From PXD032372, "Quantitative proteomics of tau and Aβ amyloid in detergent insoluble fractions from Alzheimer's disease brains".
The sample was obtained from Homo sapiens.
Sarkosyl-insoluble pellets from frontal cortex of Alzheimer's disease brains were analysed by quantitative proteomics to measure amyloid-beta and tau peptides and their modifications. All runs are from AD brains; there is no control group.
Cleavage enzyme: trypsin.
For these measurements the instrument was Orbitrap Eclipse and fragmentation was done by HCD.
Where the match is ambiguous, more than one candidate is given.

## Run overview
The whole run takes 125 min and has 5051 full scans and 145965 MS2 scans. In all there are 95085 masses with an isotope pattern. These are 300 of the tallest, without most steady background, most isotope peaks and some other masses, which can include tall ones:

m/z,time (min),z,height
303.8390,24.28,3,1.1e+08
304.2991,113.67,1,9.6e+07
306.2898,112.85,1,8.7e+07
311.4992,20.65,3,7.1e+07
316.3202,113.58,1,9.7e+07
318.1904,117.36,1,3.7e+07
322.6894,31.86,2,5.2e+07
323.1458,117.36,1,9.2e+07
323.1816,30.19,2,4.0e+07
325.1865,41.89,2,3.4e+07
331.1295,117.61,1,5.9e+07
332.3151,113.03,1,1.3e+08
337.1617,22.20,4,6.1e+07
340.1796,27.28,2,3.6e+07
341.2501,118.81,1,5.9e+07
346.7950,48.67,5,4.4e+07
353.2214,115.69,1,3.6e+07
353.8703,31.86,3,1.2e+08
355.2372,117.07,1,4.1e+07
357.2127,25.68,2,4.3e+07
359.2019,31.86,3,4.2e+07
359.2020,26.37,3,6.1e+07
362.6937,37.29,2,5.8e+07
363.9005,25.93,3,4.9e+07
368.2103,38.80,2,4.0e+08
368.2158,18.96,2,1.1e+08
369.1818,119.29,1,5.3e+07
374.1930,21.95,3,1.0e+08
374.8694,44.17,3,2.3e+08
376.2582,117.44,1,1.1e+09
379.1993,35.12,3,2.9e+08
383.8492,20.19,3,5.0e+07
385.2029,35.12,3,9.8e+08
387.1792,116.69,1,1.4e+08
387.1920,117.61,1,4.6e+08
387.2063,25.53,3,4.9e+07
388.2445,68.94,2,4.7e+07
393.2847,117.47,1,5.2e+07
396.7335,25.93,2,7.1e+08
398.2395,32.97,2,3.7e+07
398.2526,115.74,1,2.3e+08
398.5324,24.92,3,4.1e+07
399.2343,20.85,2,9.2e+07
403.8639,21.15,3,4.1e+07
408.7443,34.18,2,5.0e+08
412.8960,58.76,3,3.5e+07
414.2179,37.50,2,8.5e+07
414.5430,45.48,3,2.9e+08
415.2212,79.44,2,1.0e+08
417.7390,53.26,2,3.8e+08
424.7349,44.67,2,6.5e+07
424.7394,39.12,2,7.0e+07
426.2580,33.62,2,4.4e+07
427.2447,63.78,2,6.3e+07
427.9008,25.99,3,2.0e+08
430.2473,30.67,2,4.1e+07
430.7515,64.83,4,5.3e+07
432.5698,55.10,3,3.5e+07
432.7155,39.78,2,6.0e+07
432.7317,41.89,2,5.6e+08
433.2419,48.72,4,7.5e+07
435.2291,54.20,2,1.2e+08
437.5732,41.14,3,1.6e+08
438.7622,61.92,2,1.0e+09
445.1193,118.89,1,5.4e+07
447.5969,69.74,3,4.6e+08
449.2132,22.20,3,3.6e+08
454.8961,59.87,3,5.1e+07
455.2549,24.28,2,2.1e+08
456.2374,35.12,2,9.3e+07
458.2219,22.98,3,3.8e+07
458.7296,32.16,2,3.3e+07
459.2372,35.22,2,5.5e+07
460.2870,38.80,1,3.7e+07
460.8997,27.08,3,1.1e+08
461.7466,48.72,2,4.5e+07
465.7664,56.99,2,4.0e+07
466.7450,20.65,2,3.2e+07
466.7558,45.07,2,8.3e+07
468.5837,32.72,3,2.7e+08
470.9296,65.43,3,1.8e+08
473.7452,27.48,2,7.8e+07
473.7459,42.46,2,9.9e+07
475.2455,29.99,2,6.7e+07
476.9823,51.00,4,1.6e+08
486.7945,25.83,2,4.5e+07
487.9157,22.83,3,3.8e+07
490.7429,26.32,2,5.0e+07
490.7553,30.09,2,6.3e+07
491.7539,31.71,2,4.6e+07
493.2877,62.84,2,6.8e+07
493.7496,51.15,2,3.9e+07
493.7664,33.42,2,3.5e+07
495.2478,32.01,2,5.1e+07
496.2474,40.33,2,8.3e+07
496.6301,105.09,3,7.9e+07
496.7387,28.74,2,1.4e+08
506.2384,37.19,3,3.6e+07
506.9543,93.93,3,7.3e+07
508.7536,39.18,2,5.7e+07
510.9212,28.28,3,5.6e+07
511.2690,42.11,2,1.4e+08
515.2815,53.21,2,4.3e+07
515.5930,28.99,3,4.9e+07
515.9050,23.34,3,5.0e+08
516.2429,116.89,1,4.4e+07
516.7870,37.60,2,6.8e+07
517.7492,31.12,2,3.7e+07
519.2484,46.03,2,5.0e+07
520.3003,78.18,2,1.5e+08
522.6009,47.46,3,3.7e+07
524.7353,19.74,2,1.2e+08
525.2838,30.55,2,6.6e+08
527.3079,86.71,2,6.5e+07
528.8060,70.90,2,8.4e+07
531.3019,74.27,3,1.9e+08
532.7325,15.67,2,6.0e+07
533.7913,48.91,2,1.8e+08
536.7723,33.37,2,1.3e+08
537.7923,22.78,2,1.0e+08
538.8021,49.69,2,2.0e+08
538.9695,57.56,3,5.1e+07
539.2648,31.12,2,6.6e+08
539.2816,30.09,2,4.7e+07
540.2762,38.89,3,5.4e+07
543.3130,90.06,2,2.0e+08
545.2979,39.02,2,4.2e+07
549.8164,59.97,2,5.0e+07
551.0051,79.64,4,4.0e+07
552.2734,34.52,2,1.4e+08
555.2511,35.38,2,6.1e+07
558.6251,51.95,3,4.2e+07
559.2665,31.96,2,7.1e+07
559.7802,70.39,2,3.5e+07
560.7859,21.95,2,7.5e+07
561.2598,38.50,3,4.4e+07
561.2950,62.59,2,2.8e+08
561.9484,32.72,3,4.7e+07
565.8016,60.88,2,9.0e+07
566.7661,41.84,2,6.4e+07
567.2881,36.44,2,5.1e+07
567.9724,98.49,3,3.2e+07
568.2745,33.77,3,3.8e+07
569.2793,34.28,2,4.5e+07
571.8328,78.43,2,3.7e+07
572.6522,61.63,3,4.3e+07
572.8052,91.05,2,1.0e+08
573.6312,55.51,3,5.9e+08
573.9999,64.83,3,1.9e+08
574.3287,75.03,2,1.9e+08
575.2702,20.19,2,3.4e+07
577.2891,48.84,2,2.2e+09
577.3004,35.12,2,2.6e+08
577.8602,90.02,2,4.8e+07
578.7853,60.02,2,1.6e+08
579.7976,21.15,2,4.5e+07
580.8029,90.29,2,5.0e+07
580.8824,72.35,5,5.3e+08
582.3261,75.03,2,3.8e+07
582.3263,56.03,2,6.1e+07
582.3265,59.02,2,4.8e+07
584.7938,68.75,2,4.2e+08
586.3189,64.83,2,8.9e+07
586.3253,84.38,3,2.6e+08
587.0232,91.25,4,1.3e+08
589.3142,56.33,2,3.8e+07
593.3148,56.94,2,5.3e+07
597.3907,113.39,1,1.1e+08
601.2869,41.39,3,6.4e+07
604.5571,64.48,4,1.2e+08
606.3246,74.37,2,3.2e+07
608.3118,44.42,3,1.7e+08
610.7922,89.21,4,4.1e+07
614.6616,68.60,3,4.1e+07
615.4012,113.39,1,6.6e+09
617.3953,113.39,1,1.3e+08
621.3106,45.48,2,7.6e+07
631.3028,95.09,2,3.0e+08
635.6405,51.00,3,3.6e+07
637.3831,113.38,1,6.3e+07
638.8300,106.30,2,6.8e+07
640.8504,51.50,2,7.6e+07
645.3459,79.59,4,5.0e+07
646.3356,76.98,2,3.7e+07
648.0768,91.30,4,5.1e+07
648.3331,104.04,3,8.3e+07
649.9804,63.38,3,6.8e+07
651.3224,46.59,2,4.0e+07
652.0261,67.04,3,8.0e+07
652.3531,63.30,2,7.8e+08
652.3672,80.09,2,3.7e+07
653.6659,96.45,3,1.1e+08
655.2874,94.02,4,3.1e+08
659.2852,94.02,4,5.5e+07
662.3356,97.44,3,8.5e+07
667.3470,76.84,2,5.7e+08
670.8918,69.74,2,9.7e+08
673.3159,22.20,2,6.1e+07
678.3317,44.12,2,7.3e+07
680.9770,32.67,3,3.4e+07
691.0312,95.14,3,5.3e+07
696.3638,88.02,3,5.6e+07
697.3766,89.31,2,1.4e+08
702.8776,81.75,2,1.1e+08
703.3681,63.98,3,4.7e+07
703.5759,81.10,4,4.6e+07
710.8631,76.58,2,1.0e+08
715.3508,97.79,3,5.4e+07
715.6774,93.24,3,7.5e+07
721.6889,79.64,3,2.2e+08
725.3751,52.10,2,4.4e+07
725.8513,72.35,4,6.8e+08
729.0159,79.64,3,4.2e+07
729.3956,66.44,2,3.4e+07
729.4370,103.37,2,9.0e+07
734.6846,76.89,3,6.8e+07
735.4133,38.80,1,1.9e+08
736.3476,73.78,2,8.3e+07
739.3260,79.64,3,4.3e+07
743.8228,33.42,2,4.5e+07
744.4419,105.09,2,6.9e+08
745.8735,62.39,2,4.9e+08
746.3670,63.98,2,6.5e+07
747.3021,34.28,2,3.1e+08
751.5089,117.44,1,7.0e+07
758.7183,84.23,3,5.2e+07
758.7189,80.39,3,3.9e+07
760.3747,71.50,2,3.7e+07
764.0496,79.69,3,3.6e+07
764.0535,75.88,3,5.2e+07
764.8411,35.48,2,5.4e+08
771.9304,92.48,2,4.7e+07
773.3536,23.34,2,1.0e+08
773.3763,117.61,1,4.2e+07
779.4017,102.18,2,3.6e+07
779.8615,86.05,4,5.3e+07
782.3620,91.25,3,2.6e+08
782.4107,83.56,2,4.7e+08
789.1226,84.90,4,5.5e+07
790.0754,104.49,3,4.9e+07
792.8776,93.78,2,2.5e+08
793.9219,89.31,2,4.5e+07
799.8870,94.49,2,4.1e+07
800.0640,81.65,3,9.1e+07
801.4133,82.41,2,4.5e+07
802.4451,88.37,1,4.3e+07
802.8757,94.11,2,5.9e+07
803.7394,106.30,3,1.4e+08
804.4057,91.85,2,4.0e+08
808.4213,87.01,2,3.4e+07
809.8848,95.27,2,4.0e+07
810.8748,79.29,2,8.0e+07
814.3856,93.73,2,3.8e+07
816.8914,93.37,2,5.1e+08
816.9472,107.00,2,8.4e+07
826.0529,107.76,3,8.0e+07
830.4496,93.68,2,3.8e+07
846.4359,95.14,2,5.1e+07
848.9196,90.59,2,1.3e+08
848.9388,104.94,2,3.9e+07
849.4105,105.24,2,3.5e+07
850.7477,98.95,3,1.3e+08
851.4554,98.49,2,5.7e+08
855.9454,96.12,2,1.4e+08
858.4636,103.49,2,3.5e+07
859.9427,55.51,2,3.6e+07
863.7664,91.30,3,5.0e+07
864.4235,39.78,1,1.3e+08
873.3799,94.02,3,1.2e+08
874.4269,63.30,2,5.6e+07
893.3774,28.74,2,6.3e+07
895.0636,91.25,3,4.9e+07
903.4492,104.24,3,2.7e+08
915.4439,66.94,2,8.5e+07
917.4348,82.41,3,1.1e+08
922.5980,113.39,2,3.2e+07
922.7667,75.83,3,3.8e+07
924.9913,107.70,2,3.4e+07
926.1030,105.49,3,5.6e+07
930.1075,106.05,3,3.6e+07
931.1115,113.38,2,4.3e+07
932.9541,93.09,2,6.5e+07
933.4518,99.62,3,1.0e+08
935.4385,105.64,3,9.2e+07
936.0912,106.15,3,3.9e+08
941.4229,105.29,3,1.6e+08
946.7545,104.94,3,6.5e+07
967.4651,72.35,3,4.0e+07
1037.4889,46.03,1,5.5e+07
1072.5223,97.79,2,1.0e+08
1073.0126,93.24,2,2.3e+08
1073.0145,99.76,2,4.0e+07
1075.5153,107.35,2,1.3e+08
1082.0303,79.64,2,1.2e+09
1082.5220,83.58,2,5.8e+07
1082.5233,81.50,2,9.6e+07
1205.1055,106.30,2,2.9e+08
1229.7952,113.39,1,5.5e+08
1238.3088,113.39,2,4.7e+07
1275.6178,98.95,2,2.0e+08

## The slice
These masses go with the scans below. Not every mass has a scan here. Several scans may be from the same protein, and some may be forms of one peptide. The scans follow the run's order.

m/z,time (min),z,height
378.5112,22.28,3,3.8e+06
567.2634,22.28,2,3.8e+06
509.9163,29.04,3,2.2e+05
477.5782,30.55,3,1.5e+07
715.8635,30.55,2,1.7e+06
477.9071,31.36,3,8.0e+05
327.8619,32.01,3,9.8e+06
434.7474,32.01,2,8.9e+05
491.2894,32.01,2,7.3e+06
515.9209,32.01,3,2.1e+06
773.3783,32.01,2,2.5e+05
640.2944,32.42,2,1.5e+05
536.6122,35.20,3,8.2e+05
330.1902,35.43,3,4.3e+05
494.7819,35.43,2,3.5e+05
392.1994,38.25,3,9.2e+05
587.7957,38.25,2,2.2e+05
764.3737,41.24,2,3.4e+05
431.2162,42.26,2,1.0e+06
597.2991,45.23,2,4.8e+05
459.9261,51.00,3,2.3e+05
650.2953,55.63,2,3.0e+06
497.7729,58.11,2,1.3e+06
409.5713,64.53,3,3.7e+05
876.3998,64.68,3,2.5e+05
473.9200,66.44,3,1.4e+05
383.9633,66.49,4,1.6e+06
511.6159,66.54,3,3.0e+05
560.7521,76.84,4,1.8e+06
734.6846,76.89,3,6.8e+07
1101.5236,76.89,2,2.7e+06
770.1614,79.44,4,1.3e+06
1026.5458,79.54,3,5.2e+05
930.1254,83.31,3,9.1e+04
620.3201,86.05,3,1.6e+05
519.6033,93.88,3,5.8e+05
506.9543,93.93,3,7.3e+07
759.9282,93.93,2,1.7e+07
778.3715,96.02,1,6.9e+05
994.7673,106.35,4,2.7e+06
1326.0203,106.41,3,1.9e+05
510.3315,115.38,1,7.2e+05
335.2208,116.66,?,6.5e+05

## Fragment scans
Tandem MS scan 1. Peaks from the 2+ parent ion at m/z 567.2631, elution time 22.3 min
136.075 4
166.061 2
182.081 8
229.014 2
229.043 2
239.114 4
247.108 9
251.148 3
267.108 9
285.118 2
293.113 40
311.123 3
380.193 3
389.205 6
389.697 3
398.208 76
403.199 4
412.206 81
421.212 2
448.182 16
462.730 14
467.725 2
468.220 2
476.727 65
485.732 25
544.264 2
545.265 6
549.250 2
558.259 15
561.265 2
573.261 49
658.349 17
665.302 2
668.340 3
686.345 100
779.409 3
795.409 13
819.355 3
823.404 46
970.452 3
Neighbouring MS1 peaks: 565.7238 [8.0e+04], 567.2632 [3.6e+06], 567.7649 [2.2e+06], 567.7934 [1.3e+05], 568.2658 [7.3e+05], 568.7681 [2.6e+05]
Interpretation: ASREEIHEY (0.99)
Source protein: Alpha-internexin (INA, Q16352)
Annotation: 182.081 (y1) | 311.123 (y2) | 448.182 (y3) | 561.265 (y4) | 819.355 (y6) | 573.261 (b5) | 686.345 (b6) | 823.404 (b7) | 412.206 (b7++) | 476.727 (b8++) | 293.113 (y2-H2O) | 668.340 (b6-H2O) | 403.199 (b7-H2O++) | 467.725 (b8-H2O++) | 545.265 (a5) | 658.349 (a6) | 795.409 (a7) | 558.259 (precursor-H2O++) | 239.114 (int HE-CO) | 251.148 (int IH) | 267.108 (int HE) | 380.193 (int EIH) | 136.075 (imm(Y))

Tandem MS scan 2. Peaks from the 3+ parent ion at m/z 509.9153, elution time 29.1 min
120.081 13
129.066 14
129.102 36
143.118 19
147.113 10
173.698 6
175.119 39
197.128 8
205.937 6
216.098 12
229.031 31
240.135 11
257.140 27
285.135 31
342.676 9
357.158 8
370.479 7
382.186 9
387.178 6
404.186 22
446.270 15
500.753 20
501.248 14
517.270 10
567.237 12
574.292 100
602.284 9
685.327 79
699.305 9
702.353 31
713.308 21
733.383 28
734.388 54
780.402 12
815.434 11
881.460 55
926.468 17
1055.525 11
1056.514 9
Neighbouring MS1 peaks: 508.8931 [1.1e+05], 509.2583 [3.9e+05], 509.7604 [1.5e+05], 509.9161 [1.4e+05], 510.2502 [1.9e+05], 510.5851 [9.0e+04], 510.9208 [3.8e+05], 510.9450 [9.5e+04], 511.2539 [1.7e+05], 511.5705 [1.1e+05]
Interpretation: TNEKEQ(-nh3)LQGLNDR (0.85)
Source protein: Alpha-internexin (INA, Q16352)
Annotation: 175.119 (y1) | 404.186 (y3) | 517.270 (y4) | 574.292 (y5) | 702.353 (y6) | 815.434 (y7) | 926.468 (y8) | 216.098 (b2) | 602.284 (b5) | 713.308 (b6) | 357.158 (b6++) | 685.327 (y6-NH3) | 342.676 (y6-H2O++)

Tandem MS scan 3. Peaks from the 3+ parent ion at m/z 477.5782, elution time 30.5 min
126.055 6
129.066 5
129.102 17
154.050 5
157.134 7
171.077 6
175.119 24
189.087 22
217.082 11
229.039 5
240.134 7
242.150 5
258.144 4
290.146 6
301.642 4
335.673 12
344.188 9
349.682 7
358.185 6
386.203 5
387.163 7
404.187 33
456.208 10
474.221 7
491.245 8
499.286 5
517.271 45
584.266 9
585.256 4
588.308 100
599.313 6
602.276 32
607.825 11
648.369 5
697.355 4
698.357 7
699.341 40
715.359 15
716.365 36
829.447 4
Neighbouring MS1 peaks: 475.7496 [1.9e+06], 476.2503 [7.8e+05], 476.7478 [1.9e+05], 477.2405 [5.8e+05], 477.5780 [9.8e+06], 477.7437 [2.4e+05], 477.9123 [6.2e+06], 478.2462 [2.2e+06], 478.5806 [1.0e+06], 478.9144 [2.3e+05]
Interpretation: SEKEQLQALNDR (0.99)
Source protein: Neurofilament heavy polypeptide (NEFH, P12036)
Annotation: 175.119 (y1) | 290.146 (y2) | 404.187 (y3) | 517.271 (y4) | 588.308 (y5) | 716.365 (y6) | 829.447 (y7) | 607.825 (y10++) | 217.082 (b2) | 474.221 (b4) | 602.276 (b5) | 301.642 (b5++) | 715.359 (b6) | 358.185 (b6++) | 387.163 (y3-NH3) | 698.357 (y6-H2O) | 699.341 (y6-NH3) | 349.682 (y6-H2O++) | 599.313 (y10-NH3++) | 456.208 (b4-H2O) | 584.266 (b5-H2O) | 585.256 (b5-NH3) | 697.355 (b6-H2O) | 189.087 (a2) | 240.134 (int EK-H2O) | 242.150 (int QL) | 258.144 (int EK) | 386.203 (int KEQ) | 499.286 (int KEQL)

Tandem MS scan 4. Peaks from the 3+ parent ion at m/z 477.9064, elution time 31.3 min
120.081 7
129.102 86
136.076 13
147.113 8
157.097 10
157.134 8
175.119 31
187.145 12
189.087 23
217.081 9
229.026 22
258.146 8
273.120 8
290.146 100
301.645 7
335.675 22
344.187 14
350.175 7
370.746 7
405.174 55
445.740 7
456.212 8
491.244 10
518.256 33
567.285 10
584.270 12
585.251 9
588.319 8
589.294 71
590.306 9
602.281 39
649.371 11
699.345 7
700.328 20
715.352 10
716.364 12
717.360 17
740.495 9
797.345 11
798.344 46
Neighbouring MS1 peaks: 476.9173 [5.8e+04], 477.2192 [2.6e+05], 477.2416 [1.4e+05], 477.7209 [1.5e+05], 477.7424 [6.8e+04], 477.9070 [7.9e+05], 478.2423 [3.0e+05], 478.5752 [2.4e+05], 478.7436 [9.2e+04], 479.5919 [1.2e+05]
Against scan 3, this peptide measures about 0.98 Da heavier. Recurring here: that scan's b2, b5, b5++, b6, y1 and y2. Moved by the same mass: scan 3's y3 to 405.174, y4 to 518.256, y5 to 589.294, y6 to 717.360.
Interpretation: SEKEQLQALN(deam)DR (0.99)
Source protein: Neurofilament heavy polypeptide (NEFH, P12036)
Annotation: 175.119 (y1) | 290.146 (y2) | 405.174 (y3) | 518.256 (y4) | 589.294 (y5) | 717.360 (y6) | 217.081 (b2) | 602.281 (b5) | 301.645 (b5++) | 715.352 (b6) | 273.120 (y2-NH3) | 699.345 (y6-H2O) | 700.328 (y6-NH3) | 350.175 (y6-H2O++) | 456.212 (b4-H2O) | 584.270 (b5-H2O) | 585.251 (b5-NH3) | 189.087 (a2) | 258.146 (int EK)

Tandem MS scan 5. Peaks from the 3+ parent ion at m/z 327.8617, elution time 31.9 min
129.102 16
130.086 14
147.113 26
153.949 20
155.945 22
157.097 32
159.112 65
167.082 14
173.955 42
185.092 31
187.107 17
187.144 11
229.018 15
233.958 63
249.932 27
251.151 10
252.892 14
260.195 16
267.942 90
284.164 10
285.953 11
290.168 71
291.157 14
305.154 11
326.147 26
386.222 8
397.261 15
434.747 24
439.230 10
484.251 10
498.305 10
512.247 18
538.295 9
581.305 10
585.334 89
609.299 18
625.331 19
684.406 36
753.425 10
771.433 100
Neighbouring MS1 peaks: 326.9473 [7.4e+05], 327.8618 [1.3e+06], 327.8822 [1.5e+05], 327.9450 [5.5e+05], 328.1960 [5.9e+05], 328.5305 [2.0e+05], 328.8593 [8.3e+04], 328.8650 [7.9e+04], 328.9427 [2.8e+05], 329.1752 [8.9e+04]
Interpretation: IPSVSTHIK (0.99)
Source protein: Neurofilament heavy polypeptide (NEFH, P12036)
Annotation: 147.113 (y1) | 260.195 (y2) | 397.261 (y3) | 498.305 (y4) | 684.406 (y6) | 771.433 (y7) | 386.222 (y7++) | 434.747 (y8++) | 290.168 (y8+++) | 585.334 (b6) | 129.102 (y1-H2O) | 130.086 (y1-NH3) | 284.164 (y5-H2O++) | 753.425 (y7-H2O) | 326.147 (int STH) | 439.230 (int STHI) | 609.299 (int PSVSTH)

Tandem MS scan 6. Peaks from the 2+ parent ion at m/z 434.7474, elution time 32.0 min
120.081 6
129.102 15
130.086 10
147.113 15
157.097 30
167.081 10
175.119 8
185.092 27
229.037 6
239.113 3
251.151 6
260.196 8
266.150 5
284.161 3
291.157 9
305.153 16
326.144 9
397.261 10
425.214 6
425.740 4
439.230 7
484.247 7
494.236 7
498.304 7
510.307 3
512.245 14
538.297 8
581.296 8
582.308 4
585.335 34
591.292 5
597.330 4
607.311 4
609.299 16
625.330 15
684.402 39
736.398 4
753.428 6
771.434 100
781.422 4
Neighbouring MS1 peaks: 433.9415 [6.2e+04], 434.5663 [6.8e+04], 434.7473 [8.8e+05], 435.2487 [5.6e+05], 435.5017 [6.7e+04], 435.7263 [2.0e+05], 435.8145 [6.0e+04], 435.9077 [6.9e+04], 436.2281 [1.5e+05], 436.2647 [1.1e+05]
Compared with scan 5, this peptide measures about 113.08 Da lighter. The two peak together, so the shorter may have broken off the longer in the ion source. Recurring here: scan 5's y1, y2, y4, y6 and y7.
Interpretation: PSVSTHIK (0.99)
Source protein: Neurofilament heavy polypeptide (NEFH, P12036)
Annotation: 147.113 (y1) | 260.196 (y2) | 498.304 (y4) | 585.335 (y5) | 684.402 (y6) | 771.434 (y7) | 185.092 (b2) | 284.161 (b3) | 609.299 (b6) | 305.153 (b6++) | 129.102 (y1-H2O) | 130.086 (y1-NH3) | 753.428 (y7-H2O) | 167.081 (b2-H2O) | 266.150 (b3-H2O) | 591.292 (b6-H2O) | 157.097 (a2) | 425.740 (precursor-H2O++) | 239.113 (int TH) | 251.151 (int HI) | 326.144 (int STH) | 425.214 (int VSTH) | 439.230 (int STHI)

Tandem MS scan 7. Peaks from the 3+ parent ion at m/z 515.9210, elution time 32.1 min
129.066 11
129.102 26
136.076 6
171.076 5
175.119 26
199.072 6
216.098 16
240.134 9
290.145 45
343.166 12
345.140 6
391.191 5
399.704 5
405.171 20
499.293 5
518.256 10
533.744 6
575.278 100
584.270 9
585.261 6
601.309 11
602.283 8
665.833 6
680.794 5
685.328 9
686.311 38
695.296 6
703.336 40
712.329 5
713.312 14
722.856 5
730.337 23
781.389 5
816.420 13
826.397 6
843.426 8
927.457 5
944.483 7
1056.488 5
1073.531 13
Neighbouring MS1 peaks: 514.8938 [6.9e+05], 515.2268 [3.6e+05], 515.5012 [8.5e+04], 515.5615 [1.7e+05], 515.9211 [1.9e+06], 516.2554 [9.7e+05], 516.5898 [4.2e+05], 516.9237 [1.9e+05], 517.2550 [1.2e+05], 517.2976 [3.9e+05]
Compared with scan 2, the neutral mass is about 18.02 Da heavier. Shared peaks include scan 2's b2, b5 and y1. Shifted by that mass: that scan's y8 to 944.483.
Interpretation: TNEKEQLQGLN(deam)DR (0.99)
Source protein: Alpha-internexin (INA, Q16352)
Annotation: 175.119 (y1) | 290.145 (y2) | 405.171 (y3) | 518.256 (y4) | 575.278 (y5) | 703.336 (y6) | 816.420 (y7) | 944.483 (y8) | 1073.531 (y9) | 601.309 (y10++) | 665.833 (y11++) | 722.856 (y12++) | 216.098 (b2) | 345.140 (b3) | 602.283 (b5) | 730.337 (b6) | 843.426 (b7) | 685.328 (y6-H2O) | 343.166 (y6-H2O++) | 399.704 (y7-H2O++) | 927.457 (y8-NH3) | 1056.488 (y9-NH3) | 199.072 (b2-NH3) | 584.270 (b5-H2O) | 712.329 (b6-H2O) | 713.312 (b6-NH3) | 826.397 (b7-NH3)

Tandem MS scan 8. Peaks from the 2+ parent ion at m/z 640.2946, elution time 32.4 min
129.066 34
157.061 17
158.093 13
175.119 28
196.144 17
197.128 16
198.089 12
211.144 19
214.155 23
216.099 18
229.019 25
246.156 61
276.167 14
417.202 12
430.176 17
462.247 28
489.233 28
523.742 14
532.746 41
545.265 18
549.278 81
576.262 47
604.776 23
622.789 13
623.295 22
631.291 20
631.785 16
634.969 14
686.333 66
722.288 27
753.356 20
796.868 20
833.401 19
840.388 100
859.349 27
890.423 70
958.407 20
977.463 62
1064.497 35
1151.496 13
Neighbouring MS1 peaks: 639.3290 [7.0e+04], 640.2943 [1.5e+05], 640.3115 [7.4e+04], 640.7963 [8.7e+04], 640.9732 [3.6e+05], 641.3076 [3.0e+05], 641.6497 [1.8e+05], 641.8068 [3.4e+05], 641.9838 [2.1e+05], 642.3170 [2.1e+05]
Interpretation: AGSSSGFHSWTR (0.99)
Source protein: Neurofilament heavy polypeptide (NEFH, P12036)
Annotation: 175.119 (y1) | 276.167 (y2) | 462.247 (y3) | 549.278 (y4) | 686.333 (y5) | 833.401 (y6) | 417.202 (y6++) | 890.423 (y7) | 977.463 (y8) | 489.233 (y8++) | 1064.497 (y9) | 532.746 (y9++) | 576.262 (y10++) | 604.776 (y11++) | 129.066 (b2) | 216.099 (b3) | 158.093 (y1-NH3) | 523.742 (y9-H2O++) | 198.089 (b3-H2O) | 631.291 (precursor-H2O++) | 631.785 (precursor-NH3++)

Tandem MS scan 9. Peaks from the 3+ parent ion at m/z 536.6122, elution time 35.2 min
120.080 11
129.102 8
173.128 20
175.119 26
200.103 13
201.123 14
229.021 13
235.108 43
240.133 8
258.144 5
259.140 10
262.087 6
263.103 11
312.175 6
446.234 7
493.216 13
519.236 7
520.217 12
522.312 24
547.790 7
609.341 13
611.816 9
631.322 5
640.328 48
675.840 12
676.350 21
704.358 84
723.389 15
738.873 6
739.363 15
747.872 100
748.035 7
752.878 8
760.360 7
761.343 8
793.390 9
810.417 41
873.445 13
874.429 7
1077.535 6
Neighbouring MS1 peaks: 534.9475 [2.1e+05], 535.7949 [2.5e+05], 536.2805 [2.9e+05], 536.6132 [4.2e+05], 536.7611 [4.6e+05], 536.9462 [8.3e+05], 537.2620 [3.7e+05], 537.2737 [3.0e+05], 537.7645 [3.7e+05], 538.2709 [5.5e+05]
Interpretation: LSGAGGAGGFRSQSLSR (0.90)
Source protein: Alpha-internexin (INA, Q16352)
Annotation: 175.119 (y1) | 547.790 (y10++) | 611.816 (y12++) | 640.328 (y13++) | 675.840 (y14++) | 704.358 (y15++) | 747.872 (y16++) | 201.123 (b2) | 258.144 (b3) | 1077.535 (y10-NH3) | 631.322 (y13-H2O++) | 738.873 (y16-H2O++) | 739.363 (y16-NH3++) | 240.133 (b3-H2O) | 173.128 (a2) | 120.080 (imm(F))

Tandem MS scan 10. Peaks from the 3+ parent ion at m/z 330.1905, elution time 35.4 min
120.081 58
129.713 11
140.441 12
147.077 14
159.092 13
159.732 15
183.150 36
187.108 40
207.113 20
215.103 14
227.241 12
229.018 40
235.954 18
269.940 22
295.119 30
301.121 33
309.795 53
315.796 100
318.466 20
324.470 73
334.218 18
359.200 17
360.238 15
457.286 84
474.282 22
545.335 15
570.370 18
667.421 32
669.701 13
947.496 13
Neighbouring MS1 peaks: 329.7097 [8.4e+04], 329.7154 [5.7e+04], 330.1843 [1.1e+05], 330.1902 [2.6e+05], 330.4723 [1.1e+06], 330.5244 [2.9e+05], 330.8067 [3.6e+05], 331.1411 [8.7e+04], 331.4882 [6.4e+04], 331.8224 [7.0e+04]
Interpretation: SSFPLPGRK (0.99)
Source protein: NF-kappa-B inhibitor-interacting Ras-like protein 1 (NKIRAS1, Q9NYS0)
Annotation: 360.238 (y3) | 457.286 (y4) | 570.370 (y5) | 667.421 (y6) | 334.218 (y6++) | 147.077 (a2) | 120.081 (imm(F))

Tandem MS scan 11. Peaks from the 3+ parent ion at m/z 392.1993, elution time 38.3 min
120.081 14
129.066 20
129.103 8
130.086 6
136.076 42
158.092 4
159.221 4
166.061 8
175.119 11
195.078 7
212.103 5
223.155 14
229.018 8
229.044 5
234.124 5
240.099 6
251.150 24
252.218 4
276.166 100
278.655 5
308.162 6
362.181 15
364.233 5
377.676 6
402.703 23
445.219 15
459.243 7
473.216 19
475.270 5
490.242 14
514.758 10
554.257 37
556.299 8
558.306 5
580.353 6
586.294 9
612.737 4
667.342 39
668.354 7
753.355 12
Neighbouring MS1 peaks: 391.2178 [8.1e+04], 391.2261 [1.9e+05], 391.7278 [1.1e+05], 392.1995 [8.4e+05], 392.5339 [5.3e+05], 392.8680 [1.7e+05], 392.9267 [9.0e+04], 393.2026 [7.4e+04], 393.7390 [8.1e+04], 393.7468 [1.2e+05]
Interpretation: EQLHLYDTR (0.99)
Source protein: NF-kappa-B inhibitor-interacting Ras-like protein 1 (NKIRAS1, Q9NYS0)
Annotation: 175.119 (y1) | 276.166 (y2) | 554.257 (y4) | 667.342 (y5) | 402.703 (y6++) | 459.243 (y7++) | 158.092 (y1-NH3) | 514.758 (y8-NH3++) | 240.099 (b2-H2O) | 490.242 (b4-H2O) | 223.155 (int LH-CO) | 251.150 (int LH) | 364.233 (int LHL) | 136.076 (imm(Y))

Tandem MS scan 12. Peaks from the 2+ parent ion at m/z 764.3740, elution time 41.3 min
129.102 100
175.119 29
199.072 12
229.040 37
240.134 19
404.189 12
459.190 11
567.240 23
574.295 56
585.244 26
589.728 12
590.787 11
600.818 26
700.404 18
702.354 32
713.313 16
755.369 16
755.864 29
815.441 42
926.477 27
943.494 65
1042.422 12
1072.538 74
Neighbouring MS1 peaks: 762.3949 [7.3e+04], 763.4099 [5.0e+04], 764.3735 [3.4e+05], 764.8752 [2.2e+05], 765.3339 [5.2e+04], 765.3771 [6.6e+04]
The same neutral mass as scan 2, in a different charge state, but 12 min later. A modification may sit on another residue here, which would move the fragments between the two sites. Shared peaks include that scan's b6, y1, y3, y5, y6 and y7.
Interpretation: TN(-nh3)EKEQLQGLNDR (0.75)
Source protein: Alpha-internexin (INA, Q16352), if the peptide is right
Annotation: 175.119 (y1) | 404.189 (y3) | 574.295 (y5) | 702.354 (y6) | 815.441 (y7) | 943.494 (y8) | 1072.538 (y9) | 600.818 (y10++) | 199.072 (b2) | 585.244 (b5) | 713.313 (b6) | 926.477 (y8-NH3) | 567.240 (b5-H2O) | 755.369 (precursor-H2O++) | 755.864 (precursor-NH3++)

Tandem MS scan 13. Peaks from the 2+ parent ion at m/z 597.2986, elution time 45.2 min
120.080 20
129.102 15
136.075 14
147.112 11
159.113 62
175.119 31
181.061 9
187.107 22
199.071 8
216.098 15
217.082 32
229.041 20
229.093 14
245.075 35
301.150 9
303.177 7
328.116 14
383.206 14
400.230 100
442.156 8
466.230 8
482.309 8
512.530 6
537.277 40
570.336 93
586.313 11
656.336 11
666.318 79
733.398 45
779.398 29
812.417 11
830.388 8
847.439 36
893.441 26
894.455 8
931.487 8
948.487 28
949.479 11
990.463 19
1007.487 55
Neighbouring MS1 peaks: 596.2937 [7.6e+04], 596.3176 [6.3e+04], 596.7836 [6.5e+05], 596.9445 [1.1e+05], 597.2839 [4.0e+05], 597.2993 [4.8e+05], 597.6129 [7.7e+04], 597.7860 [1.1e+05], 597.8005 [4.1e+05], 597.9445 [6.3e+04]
Interpretation: SVNNLESFQR (0.99)
Source protein: NF-kappa-B inhibitor-interacting Ras-like protein 1 (NKIRAS1, Q9NYS0)
Annotation: 175.119 (y1) | 303.177 (y2) | 537.277 (y4) | 666.318 (y5) | 779.398 (y6) | 893.441 (y7) | 1007.487 (y8) | 187.107 (b2) | 301.150 (b3) | 990.463 (y8-NH3) | 159.113 (a2) | 120.080 (imm(F))

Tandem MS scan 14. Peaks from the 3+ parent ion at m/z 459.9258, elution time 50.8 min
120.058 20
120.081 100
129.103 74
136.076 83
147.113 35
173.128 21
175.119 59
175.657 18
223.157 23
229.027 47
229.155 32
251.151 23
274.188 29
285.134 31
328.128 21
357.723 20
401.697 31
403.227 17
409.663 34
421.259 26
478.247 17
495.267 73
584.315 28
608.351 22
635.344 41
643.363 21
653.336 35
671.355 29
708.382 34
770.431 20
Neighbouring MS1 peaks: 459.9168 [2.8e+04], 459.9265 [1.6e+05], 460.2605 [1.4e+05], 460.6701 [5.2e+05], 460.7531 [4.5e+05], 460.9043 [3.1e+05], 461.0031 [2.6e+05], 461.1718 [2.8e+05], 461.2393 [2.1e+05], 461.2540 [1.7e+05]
Interpretation: HLGIYSVLPNHK (0.99)
Source protein: Zinc finger and BTB domain-containing protein 16 (ZBTB16, Q05516)
Annotation: 147.113 (y1) | 495.267 (y4) | 608.351 (y5) | 251.151 (b2) | 421.259 (b4) | 584.315 (b5) | 671.355 (b6) | 770.431 (b7) | 129.103 (y1-H2O) | 478.247 (y4-NH3) | 653.336 (b6-H2O) | 223.157 (a2) | 136.076 (imm(Y))

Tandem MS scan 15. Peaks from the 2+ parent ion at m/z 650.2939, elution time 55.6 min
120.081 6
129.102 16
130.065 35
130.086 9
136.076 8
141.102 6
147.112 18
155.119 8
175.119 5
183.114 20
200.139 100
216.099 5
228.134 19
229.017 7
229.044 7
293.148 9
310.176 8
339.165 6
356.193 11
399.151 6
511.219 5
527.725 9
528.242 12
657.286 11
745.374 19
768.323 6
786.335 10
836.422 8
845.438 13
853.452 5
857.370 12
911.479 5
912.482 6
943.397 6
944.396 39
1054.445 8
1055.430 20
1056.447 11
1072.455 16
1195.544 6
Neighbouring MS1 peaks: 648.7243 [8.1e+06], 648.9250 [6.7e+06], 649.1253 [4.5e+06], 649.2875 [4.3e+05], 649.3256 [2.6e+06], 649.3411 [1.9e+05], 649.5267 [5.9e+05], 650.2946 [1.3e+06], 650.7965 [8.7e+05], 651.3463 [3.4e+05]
Interpretation: NLQSAEEW(diox)YK (0.90)
Source protein: Alpha-internexin (INA, Q16352)
Annotation: 147.112 (y1) | 310.176 (y2) | 528.242 (y3) | 657.286 (y4) | 786.335 (y5) | 857.370 (y6) | 944.396 (y7) | 1072.455 (y8) | 228.134 (b2) | 356.193 (b3) | 129.102 (y1-H2O) | 130.086 (y1-NH3) | 293.148 (y2-NH3) | 511.219 (y3-NH3) | 768.323 (y5-H2O) | 1054.445 (y8-H2O) | 1055.430 (y8-NH3) | 527.725 (y8-H2O++) | 339.165 (b3-NH3) | 200.139 (a2) | 216.099 (int QS) | 136.076 (imm(Y))

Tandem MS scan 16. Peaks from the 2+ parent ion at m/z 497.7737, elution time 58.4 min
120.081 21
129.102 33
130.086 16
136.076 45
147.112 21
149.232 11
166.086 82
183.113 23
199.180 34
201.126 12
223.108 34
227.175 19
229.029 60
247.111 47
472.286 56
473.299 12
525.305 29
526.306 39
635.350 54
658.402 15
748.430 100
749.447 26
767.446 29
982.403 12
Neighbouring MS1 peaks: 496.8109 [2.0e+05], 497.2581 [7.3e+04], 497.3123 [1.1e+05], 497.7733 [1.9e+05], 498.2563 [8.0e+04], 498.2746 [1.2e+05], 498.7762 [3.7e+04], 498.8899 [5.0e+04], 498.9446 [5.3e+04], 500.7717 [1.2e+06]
Interpretation: no reliable match

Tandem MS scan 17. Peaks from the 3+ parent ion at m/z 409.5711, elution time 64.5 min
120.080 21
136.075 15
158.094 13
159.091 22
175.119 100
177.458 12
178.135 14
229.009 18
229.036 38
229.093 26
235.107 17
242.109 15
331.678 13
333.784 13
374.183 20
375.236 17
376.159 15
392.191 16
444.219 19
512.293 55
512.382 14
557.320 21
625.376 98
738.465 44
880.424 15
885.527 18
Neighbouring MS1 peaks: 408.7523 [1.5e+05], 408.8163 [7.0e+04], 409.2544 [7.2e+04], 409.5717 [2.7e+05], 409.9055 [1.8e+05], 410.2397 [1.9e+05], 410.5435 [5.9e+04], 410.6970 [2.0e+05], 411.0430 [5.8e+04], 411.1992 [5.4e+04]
Interpretation: LGGNFIIHISR (0.99)
Source protein: Leucine-rich repeat and fibronectin type-III domain-containing protein 2 (LRFN2, Q9ULH4)
Annotation: 175.119 (y1) | 375.236 (y3) | 512.293 (y4) | 625.376 (y5) | 738.465 (y6) | 885.527 (y7) | 557.320 (y10++) | 158.094 (y1-NH3) | 229.093 (int GGN) | 376.159 (int GGNF) | 120.080 (imm(F))

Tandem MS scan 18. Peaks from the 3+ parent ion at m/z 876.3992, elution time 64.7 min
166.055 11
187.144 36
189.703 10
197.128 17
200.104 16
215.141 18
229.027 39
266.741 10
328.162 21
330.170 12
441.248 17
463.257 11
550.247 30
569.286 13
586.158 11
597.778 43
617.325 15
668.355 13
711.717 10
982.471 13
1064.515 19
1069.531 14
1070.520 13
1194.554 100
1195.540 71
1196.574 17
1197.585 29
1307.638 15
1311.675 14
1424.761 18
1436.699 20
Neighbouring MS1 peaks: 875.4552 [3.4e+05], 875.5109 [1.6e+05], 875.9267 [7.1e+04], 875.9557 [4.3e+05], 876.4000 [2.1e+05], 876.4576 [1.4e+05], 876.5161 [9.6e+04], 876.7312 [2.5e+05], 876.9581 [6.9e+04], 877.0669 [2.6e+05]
Interpretation: TIGEQC(cam)SVC(cam)GVELPDNEAVEQHR (0.90)
Source protein: Zinc finger and BTB domain-containing protein 16 (ZBTB16, Q05516)
Annotation: 569.286 (y4) | 668.355 (y5) | 982.471 (y8) | 1194.554 (y10) | 597.778 (y10++) | 1307.638 (y11) | 1436.699 (y12) | 215.141 (b2) | 197.128 (b2-H2O) | 187.144 (a2)

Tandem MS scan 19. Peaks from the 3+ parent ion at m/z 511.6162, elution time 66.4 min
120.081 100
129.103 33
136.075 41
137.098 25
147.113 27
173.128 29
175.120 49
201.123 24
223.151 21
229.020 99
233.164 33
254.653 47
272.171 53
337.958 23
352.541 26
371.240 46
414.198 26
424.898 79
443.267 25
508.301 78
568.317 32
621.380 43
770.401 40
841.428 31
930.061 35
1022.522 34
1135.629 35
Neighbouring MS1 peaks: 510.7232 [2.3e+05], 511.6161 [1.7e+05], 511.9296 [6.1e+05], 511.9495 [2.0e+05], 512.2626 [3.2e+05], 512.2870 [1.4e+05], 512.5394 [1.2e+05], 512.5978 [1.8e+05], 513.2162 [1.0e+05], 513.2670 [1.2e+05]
Interpretation: IFHIDTNALHVPR (0.99)
Source protein: Actin-like protein 6B (ACTL6B, O94805)
Annotation: 175.120 (y1) | 272.171 (y2) | 371.240 (y3) | 508.301 (y4) | 254.653 (y4++) | 621.380 (y5) | 1022.522 (y9) | 1135.629 (y10) | 568.317 (y10++) | 424.898 (y11+++) | 841.428 (b7) | 233.164 (a2) | 120.081 (imm(F))

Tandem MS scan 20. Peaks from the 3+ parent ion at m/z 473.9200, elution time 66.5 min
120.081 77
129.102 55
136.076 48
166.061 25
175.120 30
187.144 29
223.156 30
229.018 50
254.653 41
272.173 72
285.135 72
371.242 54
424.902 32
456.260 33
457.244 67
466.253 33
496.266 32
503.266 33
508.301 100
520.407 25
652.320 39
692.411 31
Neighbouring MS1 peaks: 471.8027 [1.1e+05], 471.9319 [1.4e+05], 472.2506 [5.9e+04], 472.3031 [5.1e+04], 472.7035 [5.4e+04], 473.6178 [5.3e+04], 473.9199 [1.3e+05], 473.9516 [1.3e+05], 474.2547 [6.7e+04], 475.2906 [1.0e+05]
Against scan 19, the neutral mass is about 113.09 Da lighter. Shared peaks include scan 19's y1, y2, y3, y4, y4++ and y11+++.
Interpretation: FHIDTNALHVPR (0.99)
Source protein: Actin-like protein 6B (ACTL6B, O94805)
Annotation: 175.120 (y1) | 272.173 (y2) | 371.242 (y3) | 508.301 (y4) | 254.653 (y4++) | 424.902 (y11+++) | 285.135 (b2) | 503.266 (y9-NH3++) | 120.081 (imm(F))

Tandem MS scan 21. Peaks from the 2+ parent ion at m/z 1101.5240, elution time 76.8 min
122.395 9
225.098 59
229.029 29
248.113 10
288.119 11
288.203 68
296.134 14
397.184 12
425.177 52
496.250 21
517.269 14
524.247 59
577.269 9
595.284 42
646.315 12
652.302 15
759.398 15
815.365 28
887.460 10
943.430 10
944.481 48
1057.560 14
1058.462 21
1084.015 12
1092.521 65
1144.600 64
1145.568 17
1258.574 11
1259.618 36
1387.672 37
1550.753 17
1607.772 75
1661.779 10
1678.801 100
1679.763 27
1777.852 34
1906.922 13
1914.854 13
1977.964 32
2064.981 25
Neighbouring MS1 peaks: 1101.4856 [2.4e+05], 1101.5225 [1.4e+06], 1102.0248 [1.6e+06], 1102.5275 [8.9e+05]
Interpretation: HSAEVAGYQDSIGQLENDLR (0.99)
Source protein: Alpha-internexin (INA, Q16352)
Annotation: 288.203 (y2) | 517.269 (y4) | 646.315 (y5) | 759.398 (y6) | 887.460 (y7) | 944.481 (y8) | 1057.560 (y9) | 1144.600 (y10) | 1259.618 (y11) | 1387.672 (y12) | 1550.753 (y13) | 1607.772 (y14) | 1678.801 (y15) | 1777.852 (y16) | 1906.922 (y17) | 1977.964 (y18) | 2064.981 (y19) | 225.098 (b2) | 296.134 (b3) | 425.177 (b4) | 524.247 (b5) | 595.284 (b6) | 652.302 (b7) | 815.365 (b8) | 943.430 (b9) | 1058.462 (b10) | 1258.574 (b12) | 1914.854 (b18) | 1661.779 (y15-NH3) | 577.269 (b6-H2O) | 397.184 (a4) | 496.250 (a5) | 1092.521 (precursor-H2O++) | 288.119 (int SAE)

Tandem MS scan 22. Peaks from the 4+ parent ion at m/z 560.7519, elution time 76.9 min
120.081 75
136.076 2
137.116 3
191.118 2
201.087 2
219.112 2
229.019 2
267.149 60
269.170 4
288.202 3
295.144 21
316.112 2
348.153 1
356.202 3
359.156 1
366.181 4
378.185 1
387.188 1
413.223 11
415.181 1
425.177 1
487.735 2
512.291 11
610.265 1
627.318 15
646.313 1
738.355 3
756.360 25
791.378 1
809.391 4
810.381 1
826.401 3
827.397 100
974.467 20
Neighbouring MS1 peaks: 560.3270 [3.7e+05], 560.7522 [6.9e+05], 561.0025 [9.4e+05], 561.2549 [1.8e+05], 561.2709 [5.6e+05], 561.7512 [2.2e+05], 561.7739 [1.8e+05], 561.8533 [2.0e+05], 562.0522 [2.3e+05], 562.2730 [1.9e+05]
Interpretation: unknown

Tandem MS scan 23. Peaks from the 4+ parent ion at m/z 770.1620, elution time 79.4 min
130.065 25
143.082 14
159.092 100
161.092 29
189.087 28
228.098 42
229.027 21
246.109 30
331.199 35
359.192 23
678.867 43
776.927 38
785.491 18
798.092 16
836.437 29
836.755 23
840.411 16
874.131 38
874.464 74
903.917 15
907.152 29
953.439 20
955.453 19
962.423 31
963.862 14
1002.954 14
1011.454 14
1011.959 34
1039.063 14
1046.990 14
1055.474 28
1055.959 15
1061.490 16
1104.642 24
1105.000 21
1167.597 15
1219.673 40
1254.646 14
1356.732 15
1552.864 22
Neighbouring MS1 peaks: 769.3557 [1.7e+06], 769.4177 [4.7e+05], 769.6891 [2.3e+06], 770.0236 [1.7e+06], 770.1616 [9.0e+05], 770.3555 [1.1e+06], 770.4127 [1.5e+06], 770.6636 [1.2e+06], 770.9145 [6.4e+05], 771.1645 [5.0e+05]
Interpretation: STGLVLDSGATHTTAIPVHDGYVLQQGIVK (0.90)
Source protein: Actin-like protein 6B (ACTL6B, O94805)
Annotation: 785.491 (y7) | 1104.642 (y10) | 1219.673 (y11) | 1356.732 (y12) | 678.867 (y12++) | 1552.864 (y14) | 776.927 (y14++) | 798.092 (y23+++) | 836.437 (y24+++) | 874.131 (y25+++) | 907.152 (y26+++) | 963.862 (y28+++) | 189.087 (b2) | 246.109 (b3) | 359.192 (b4) | 228.098 (b3-H2O) | 161.092 (a2) | 331.199 (a4) | 874.464 (y25+++ isotope)

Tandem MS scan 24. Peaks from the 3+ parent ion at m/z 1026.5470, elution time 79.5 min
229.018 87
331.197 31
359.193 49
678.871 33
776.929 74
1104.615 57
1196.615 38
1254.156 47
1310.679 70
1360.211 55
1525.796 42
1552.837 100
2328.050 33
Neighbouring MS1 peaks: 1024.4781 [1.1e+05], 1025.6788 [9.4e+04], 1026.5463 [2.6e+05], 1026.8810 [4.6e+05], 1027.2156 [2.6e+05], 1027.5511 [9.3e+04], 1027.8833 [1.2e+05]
Same neutral mass as scan 23, in a different charge state and at about the same time. Shared peaks include scan 23's b4, y12++, y14 and y14++.
Interpretation: STGLVLDSGATHTTAIPVHDGYVLQQGIVK (0.60)
Source protein: Actin-like protein 6B (ACTL6B, O94805), if the peptide is right
Annotation: 678.871 (y12++) | 1552.837 (y14) | 776.929 (y14++) | 1196.615 (y23++) | 1254.156 (y24++) | 1310.679 (y25++) | 359.193 (b4) | 1525.796 (b16) | 1360.211 (b27++) | 331.197 (a4)

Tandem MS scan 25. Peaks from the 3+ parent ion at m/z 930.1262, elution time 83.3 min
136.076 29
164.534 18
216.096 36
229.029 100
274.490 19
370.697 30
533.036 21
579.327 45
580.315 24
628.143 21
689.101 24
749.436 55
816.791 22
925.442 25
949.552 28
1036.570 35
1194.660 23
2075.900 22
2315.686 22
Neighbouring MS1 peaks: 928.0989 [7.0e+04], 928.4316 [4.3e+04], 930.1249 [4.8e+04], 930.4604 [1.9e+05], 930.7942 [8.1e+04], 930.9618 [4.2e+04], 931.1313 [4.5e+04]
Interpretation: SQSLSRSNVASSAAC(cam)SSASSLGLGLAYR selected as M+1 (0.50); SQSLSRSN(deam)VASSAAC(cam)SSASSLGLGLAYR (0.05)
Source protein: Alpha-internexin (INA, Q16352), if the peptide is right
Annotation for the first candidate: 579.327 (y5) | 749.436 (y7) | 949.552 (y9) | 1036.570 (y10) | 1194.660 (y12) | 216.096 (b2) | 136.076 (imm(Y))

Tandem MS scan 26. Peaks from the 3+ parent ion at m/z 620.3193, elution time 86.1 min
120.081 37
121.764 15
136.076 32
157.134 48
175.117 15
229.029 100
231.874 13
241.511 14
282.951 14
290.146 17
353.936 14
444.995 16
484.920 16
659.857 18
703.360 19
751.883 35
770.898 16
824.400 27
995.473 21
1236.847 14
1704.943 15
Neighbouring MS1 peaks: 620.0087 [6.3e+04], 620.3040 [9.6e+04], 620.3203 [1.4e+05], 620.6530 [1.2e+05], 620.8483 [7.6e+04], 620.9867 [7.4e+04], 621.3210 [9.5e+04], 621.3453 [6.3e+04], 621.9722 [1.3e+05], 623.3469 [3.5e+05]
Interpretation: AIGDPSPLIHWVAPDDR (0.90)
Source protein: Leucine-rich repeat and fibronectin type-III domain-containing protein 2 (LRFN2, Q9ULH4)
Annotation: 175.117 (y1) | 290.146 (y2) | 995.473 (y8) | 659.857 (y11++) | 703.360 (y12++) | 751.883 (y13++) | 157.134 (a2)

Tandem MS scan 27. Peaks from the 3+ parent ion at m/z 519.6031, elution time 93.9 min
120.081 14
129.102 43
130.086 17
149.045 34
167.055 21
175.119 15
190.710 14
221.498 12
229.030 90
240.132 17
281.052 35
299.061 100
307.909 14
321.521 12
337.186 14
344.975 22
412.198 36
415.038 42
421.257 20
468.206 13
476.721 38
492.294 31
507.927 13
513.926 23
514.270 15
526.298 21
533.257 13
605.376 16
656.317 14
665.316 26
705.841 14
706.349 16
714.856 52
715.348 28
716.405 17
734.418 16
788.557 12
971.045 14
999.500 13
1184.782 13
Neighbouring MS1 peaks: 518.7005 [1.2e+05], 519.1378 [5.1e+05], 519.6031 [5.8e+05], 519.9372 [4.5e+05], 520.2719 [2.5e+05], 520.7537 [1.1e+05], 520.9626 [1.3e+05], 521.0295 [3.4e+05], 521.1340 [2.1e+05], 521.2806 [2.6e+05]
Interpretation: KVESLLDELAFVR + a calcium ion in place of two protons (+37.947 Da) (site open) (0.90)
Source protein: Alpha-internexin (INA, Q16352)
Annotation: 175.119 (y1) | 421.257 (y3) | 492.294 (y4) | 605.376 (y5) | 734.418 (y6) | 665.316 (y11++) | 714.856 (y12++) | 412.198 (b7++) | 476.721 (b8++) | 533.257 (b9++) | 716.405 (y6-H2O) | 656.317 (y11-H2O++) | 705.841 (y12-H2O++) | 706.349 (y12-NH3++) | 468.206 (b8-NH3++) | 513.926 (precursor-NH3+++) | 120.081 (imm(F))

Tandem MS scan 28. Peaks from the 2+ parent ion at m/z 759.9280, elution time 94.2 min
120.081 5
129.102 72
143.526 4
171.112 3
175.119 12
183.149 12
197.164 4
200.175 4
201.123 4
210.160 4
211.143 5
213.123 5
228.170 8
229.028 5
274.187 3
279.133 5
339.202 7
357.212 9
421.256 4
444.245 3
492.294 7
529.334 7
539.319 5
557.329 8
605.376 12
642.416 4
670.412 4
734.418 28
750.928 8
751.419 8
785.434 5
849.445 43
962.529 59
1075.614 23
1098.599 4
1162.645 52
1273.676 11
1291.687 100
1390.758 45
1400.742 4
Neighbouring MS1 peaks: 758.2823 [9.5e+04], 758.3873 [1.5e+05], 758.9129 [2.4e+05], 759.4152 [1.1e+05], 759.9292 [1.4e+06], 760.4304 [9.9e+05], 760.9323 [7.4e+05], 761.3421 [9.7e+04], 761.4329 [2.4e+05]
Relative to scan 27, the neutral mass is about 37.95 Da lighter. The peaks in common include that scan's y1, y3, y4, y5 and y6.
Interpretation: KVESLLDELAFVR (0.99)
Source protein: Alpha-internexin (INA, Q16352)
Annotation: 175.119 (y1) | 274.187 (y2) | 421.256 (y3) | 492.294 (y4) | 605.376 (y5) | 734.418 (y6) | 849.445 (y7) | 962.529 (y8) | 1075.614 (y9) | 1162.645 (y10) | 1291.687 (y11) | 1390.758 (y12) | 228.170 (b2) | 357.212 (b3) | 444.245 (b4) | 557.329 (b5) | 670.412 (b6) | 785.434 (b7) | 1098.599 (b10) | 1273.676 (y11-H2O) | 210.160 (b2-H2O) | 211.143 (b2-NH3) | 339.202 (b3-H2O) | 539.319 (b5-H2O) | 200.175 (a2) | 529.334 (a5) | 642.416 (a6) | 750.928 (precursor-H2O++) | 751.419 (precursor-NH3++) | 201.123 (int SL) | 120.081 (imm(F))

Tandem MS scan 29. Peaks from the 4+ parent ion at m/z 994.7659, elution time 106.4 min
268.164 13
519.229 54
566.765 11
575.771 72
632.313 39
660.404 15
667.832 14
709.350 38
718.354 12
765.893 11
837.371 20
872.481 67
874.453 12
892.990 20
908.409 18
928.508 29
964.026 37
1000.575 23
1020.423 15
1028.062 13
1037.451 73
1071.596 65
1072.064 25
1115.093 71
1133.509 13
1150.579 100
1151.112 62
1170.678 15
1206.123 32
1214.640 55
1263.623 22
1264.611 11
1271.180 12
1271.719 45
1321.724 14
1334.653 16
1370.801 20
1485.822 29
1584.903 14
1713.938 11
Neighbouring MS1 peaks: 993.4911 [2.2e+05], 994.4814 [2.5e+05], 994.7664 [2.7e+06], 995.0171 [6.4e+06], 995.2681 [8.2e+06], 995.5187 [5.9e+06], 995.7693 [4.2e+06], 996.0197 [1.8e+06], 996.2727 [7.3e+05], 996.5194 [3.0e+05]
Interpretation: QVHDEEVAELLATLQASSQAAAEVDVTVAKPDLTSALR (0.98)
Source protein: Alpha-internexin (INA, Q16352)
Annotation: 660.404 (y6) | 872.481 (y8) | 1000.575 (y9) | 1170.678 (y11) | 1271.719 (y12) | 1370.801 (y13) | 1485.822 (y14) | 1584.903 (y15) | 1713.938 (y16) | 892.990 (y17++) | 928.508 (y18++) | 964.026 (y19++) | 1028.062 (y20++) | 1115.093 (y22++) | 1214.640 (y24++) | 1271.180 (y25++) | 837.371 (b7) | 908.409 (b8) | 1037.451 (b9) | 519.229 (b9++) | 575.771 (b10++) | 1263.623 (b11) | 632.313 (b11++) | 1334.653 (b12) | 667.832 (b12++) | 718.354 (b13++) | 874.453 (b16++) | 1206.123 (y24-NH3++) | 1020.423 (b9-NH3) | 1133.509 (b10-NH3) | 566.765 (b10-H2O++) | 709.350 (b13-H2O++) | 765.893 (b14-H2O++)

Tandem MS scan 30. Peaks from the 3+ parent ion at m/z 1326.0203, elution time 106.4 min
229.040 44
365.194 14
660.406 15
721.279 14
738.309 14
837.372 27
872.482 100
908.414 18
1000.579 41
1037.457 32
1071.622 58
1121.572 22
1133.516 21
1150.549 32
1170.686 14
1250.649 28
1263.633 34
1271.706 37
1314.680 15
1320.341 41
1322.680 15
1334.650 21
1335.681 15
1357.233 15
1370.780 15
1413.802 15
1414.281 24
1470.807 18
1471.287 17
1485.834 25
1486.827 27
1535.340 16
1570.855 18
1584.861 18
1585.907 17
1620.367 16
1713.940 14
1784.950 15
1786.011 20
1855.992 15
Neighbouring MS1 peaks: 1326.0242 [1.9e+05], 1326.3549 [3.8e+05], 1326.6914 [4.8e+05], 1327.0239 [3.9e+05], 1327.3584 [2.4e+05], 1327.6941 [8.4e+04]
The same neutral mass as scan 29, in a different charge state and at about the same time. Shared peaks include scan 29's b11, b12, y6, y8, y9, y11, y14 and y16.
Interpretation: QVHDEEVAELLATLQASSQAAAEVDVTVAKPDLTSALR (0.90)
Source protein: Alpha-internexin (INA, Q16352)
Annotation: 660.406 (y6) | 872.482 (y8) | 1000.579 (y9) | 1071.622 (y10) | 1170.686 (y11) | 1485.834 (y14) | 1713.940 (y16) | 1784.950 (y17) | 1855.992 (y18) | 1357.233 (y27++) | 365.194 (b3) | 738.309 (b6) | 837.372 (b7) | 908.414 (b8) | 1037.457 (b9) | 1150.549 (b10) | 1263.633 (b11) | 1334.650 (b12) | 721.279 (b6-NH3) | 1133.516 (b10-NH3) | 1320.341 (precursor-NH3+++) | 1486.827 (y14 isotope)

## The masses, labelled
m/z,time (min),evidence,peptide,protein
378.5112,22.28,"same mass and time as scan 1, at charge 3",ASREEIHEY,INA
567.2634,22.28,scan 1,ASREEIHEY,INA
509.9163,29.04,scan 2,TNEKEQ(-nh3)LQGLNDR,INA
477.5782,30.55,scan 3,SEKEQLQALNDR,NEFH
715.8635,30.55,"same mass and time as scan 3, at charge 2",SEKEQLQALNDR,NEFH
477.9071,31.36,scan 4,SEKEQLQALN(deam)DR,NEFH
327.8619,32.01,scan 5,IPSVSTHIK,NEFH
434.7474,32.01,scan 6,PSVSTHIK,NEFH
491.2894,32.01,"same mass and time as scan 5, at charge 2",IPSVSTHIK,NEFH
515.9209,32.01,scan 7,TNEKEQLQGLN(deam)DR,INA
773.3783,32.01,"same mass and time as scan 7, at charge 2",TNEKEQLQGLN(deam)DR,INA
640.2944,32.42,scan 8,AGSSSGFHSWTR,NEFH
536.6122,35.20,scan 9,LSGAGGAGGFRSQSLSR,INA
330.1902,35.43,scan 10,SSFPLPGRK,NKIRAS1
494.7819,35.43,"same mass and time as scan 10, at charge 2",SSFPLPGRK,NKIRAS1
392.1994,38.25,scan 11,EQLHLYDTR,NKIRAS1
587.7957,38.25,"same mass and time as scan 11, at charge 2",EQLHLYDTR,NKIRAS1
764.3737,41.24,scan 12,TN(-nh3)EKEQLQGLNDR (uncertain),"INA, if the peptide is right"
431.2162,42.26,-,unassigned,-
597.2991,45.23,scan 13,SVNNLESFQR,NKIRAS1
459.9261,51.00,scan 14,HLGIYSVLPNHK,ZBTB16
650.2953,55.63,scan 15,NLQSAEEW(diox)YK,INA
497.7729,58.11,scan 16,unassigned,-
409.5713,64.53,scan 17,LGGNFIIHISR,LRFN2
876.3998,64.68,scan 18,TIGEQC(cam)SVC(cam)GVELPDNEAVEQHR,ZBTB16
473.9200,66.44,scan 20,FHIDTNALHVPR,ACTL6B
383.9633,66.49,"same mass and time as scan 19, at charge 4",IFHIDTNALHVPR,ACTL6B
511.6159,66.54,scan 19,IFHIDTNALHVPR,ACTL6B
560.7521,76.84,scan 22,unassigned,-
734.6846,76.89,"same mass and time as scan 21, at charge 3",HSAEVAGYQDSIGQLENDLR,INA
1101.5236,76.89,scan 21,HSAEVAGYQDSIGQLENDLR,INA
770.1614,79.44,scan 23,STGLVLDSGATHTTAIPVHDGYVLQQGIVK,ACTL6B
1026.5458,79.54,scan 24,STGLVLDSGATHTTAIPVHDGYVLQQGIVK (uncertain),"ACTL6B, if the peptide is right"
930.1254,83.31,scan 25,SQSLSRSNVASSAAC(cam)SSASSLGLGLAYR selected as M+1 (uncertain),"INA, if the peptide is right"
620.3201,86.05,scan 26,AIGDPSPLIHWVAPDDR,LRFN2
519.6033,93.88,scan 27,"KVESLLDELAFVR and a calcium ion in place of two protons (+37.947 Da), position not fixed by the fragments",INA
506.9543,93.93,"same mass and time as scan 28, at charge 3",KVESLLDELAFVR,INA
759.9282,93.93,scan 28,KVESLLDELAFVR,INA
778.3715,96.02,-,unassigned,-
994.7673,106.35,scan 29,QVHDEEVAELLATLQASSQAAAEVDVTVAKPDLTSALR,INA
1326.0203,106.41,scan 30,QVHDEEVAELLATLQASSQAAAEVDVTVAKPDLTSALR,INA
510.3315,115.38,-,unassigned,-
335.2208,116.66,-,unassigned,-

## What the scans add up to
- Scans 1, 2, 7, 9, 15, 21, 27, 28, 29 and 30: 7 peptides of Alpha-internexin (INA, Q16352). These scans cover residues 29-45, 92-104, 216-266, 279-288, 307-315 and 347-366 of its 499 residues. Scans 12 and 25 may belong here too.
- Scans 3, 4, 5, 6 and 8: 4 peptides of Neurofilament heavy polypeptide (NEFH, P12036). These scans cover residues 41-52, 96-107 and 429-437 of its 1020 residues.
- Scans 10, 11 and 13: 3 peptides of NF-kappa-B inhibitor-interacting Ras-like protein 1 (NKIRAS1, Q9NYS0). These scans cover residues 55-63, 87-96 and 175-183 of its 192 residues.
- Scans 14 and 18: 2 peptides of Zinc finger and BTB domain-containing protein 16 (ZBTB16, Q05516). These scans cover residues 330-341 and 401-423 of its 673 residues.
- Scans 17 and 26: 2 peptides of Leucine-rich repeat and fibronectin type-III domain-containing protein 2 (LRFN2, Q9ULH4). These scans cover residues 59-69 and 312-328 of its 789 residues.
- Scans 19, 20 and 23: 3 peptides of Actin-like protein 6B (ACTL6B, O94805). These scans cover residues 64-76 and 162-191 of its 426 residues. Scan 24 may belong here too.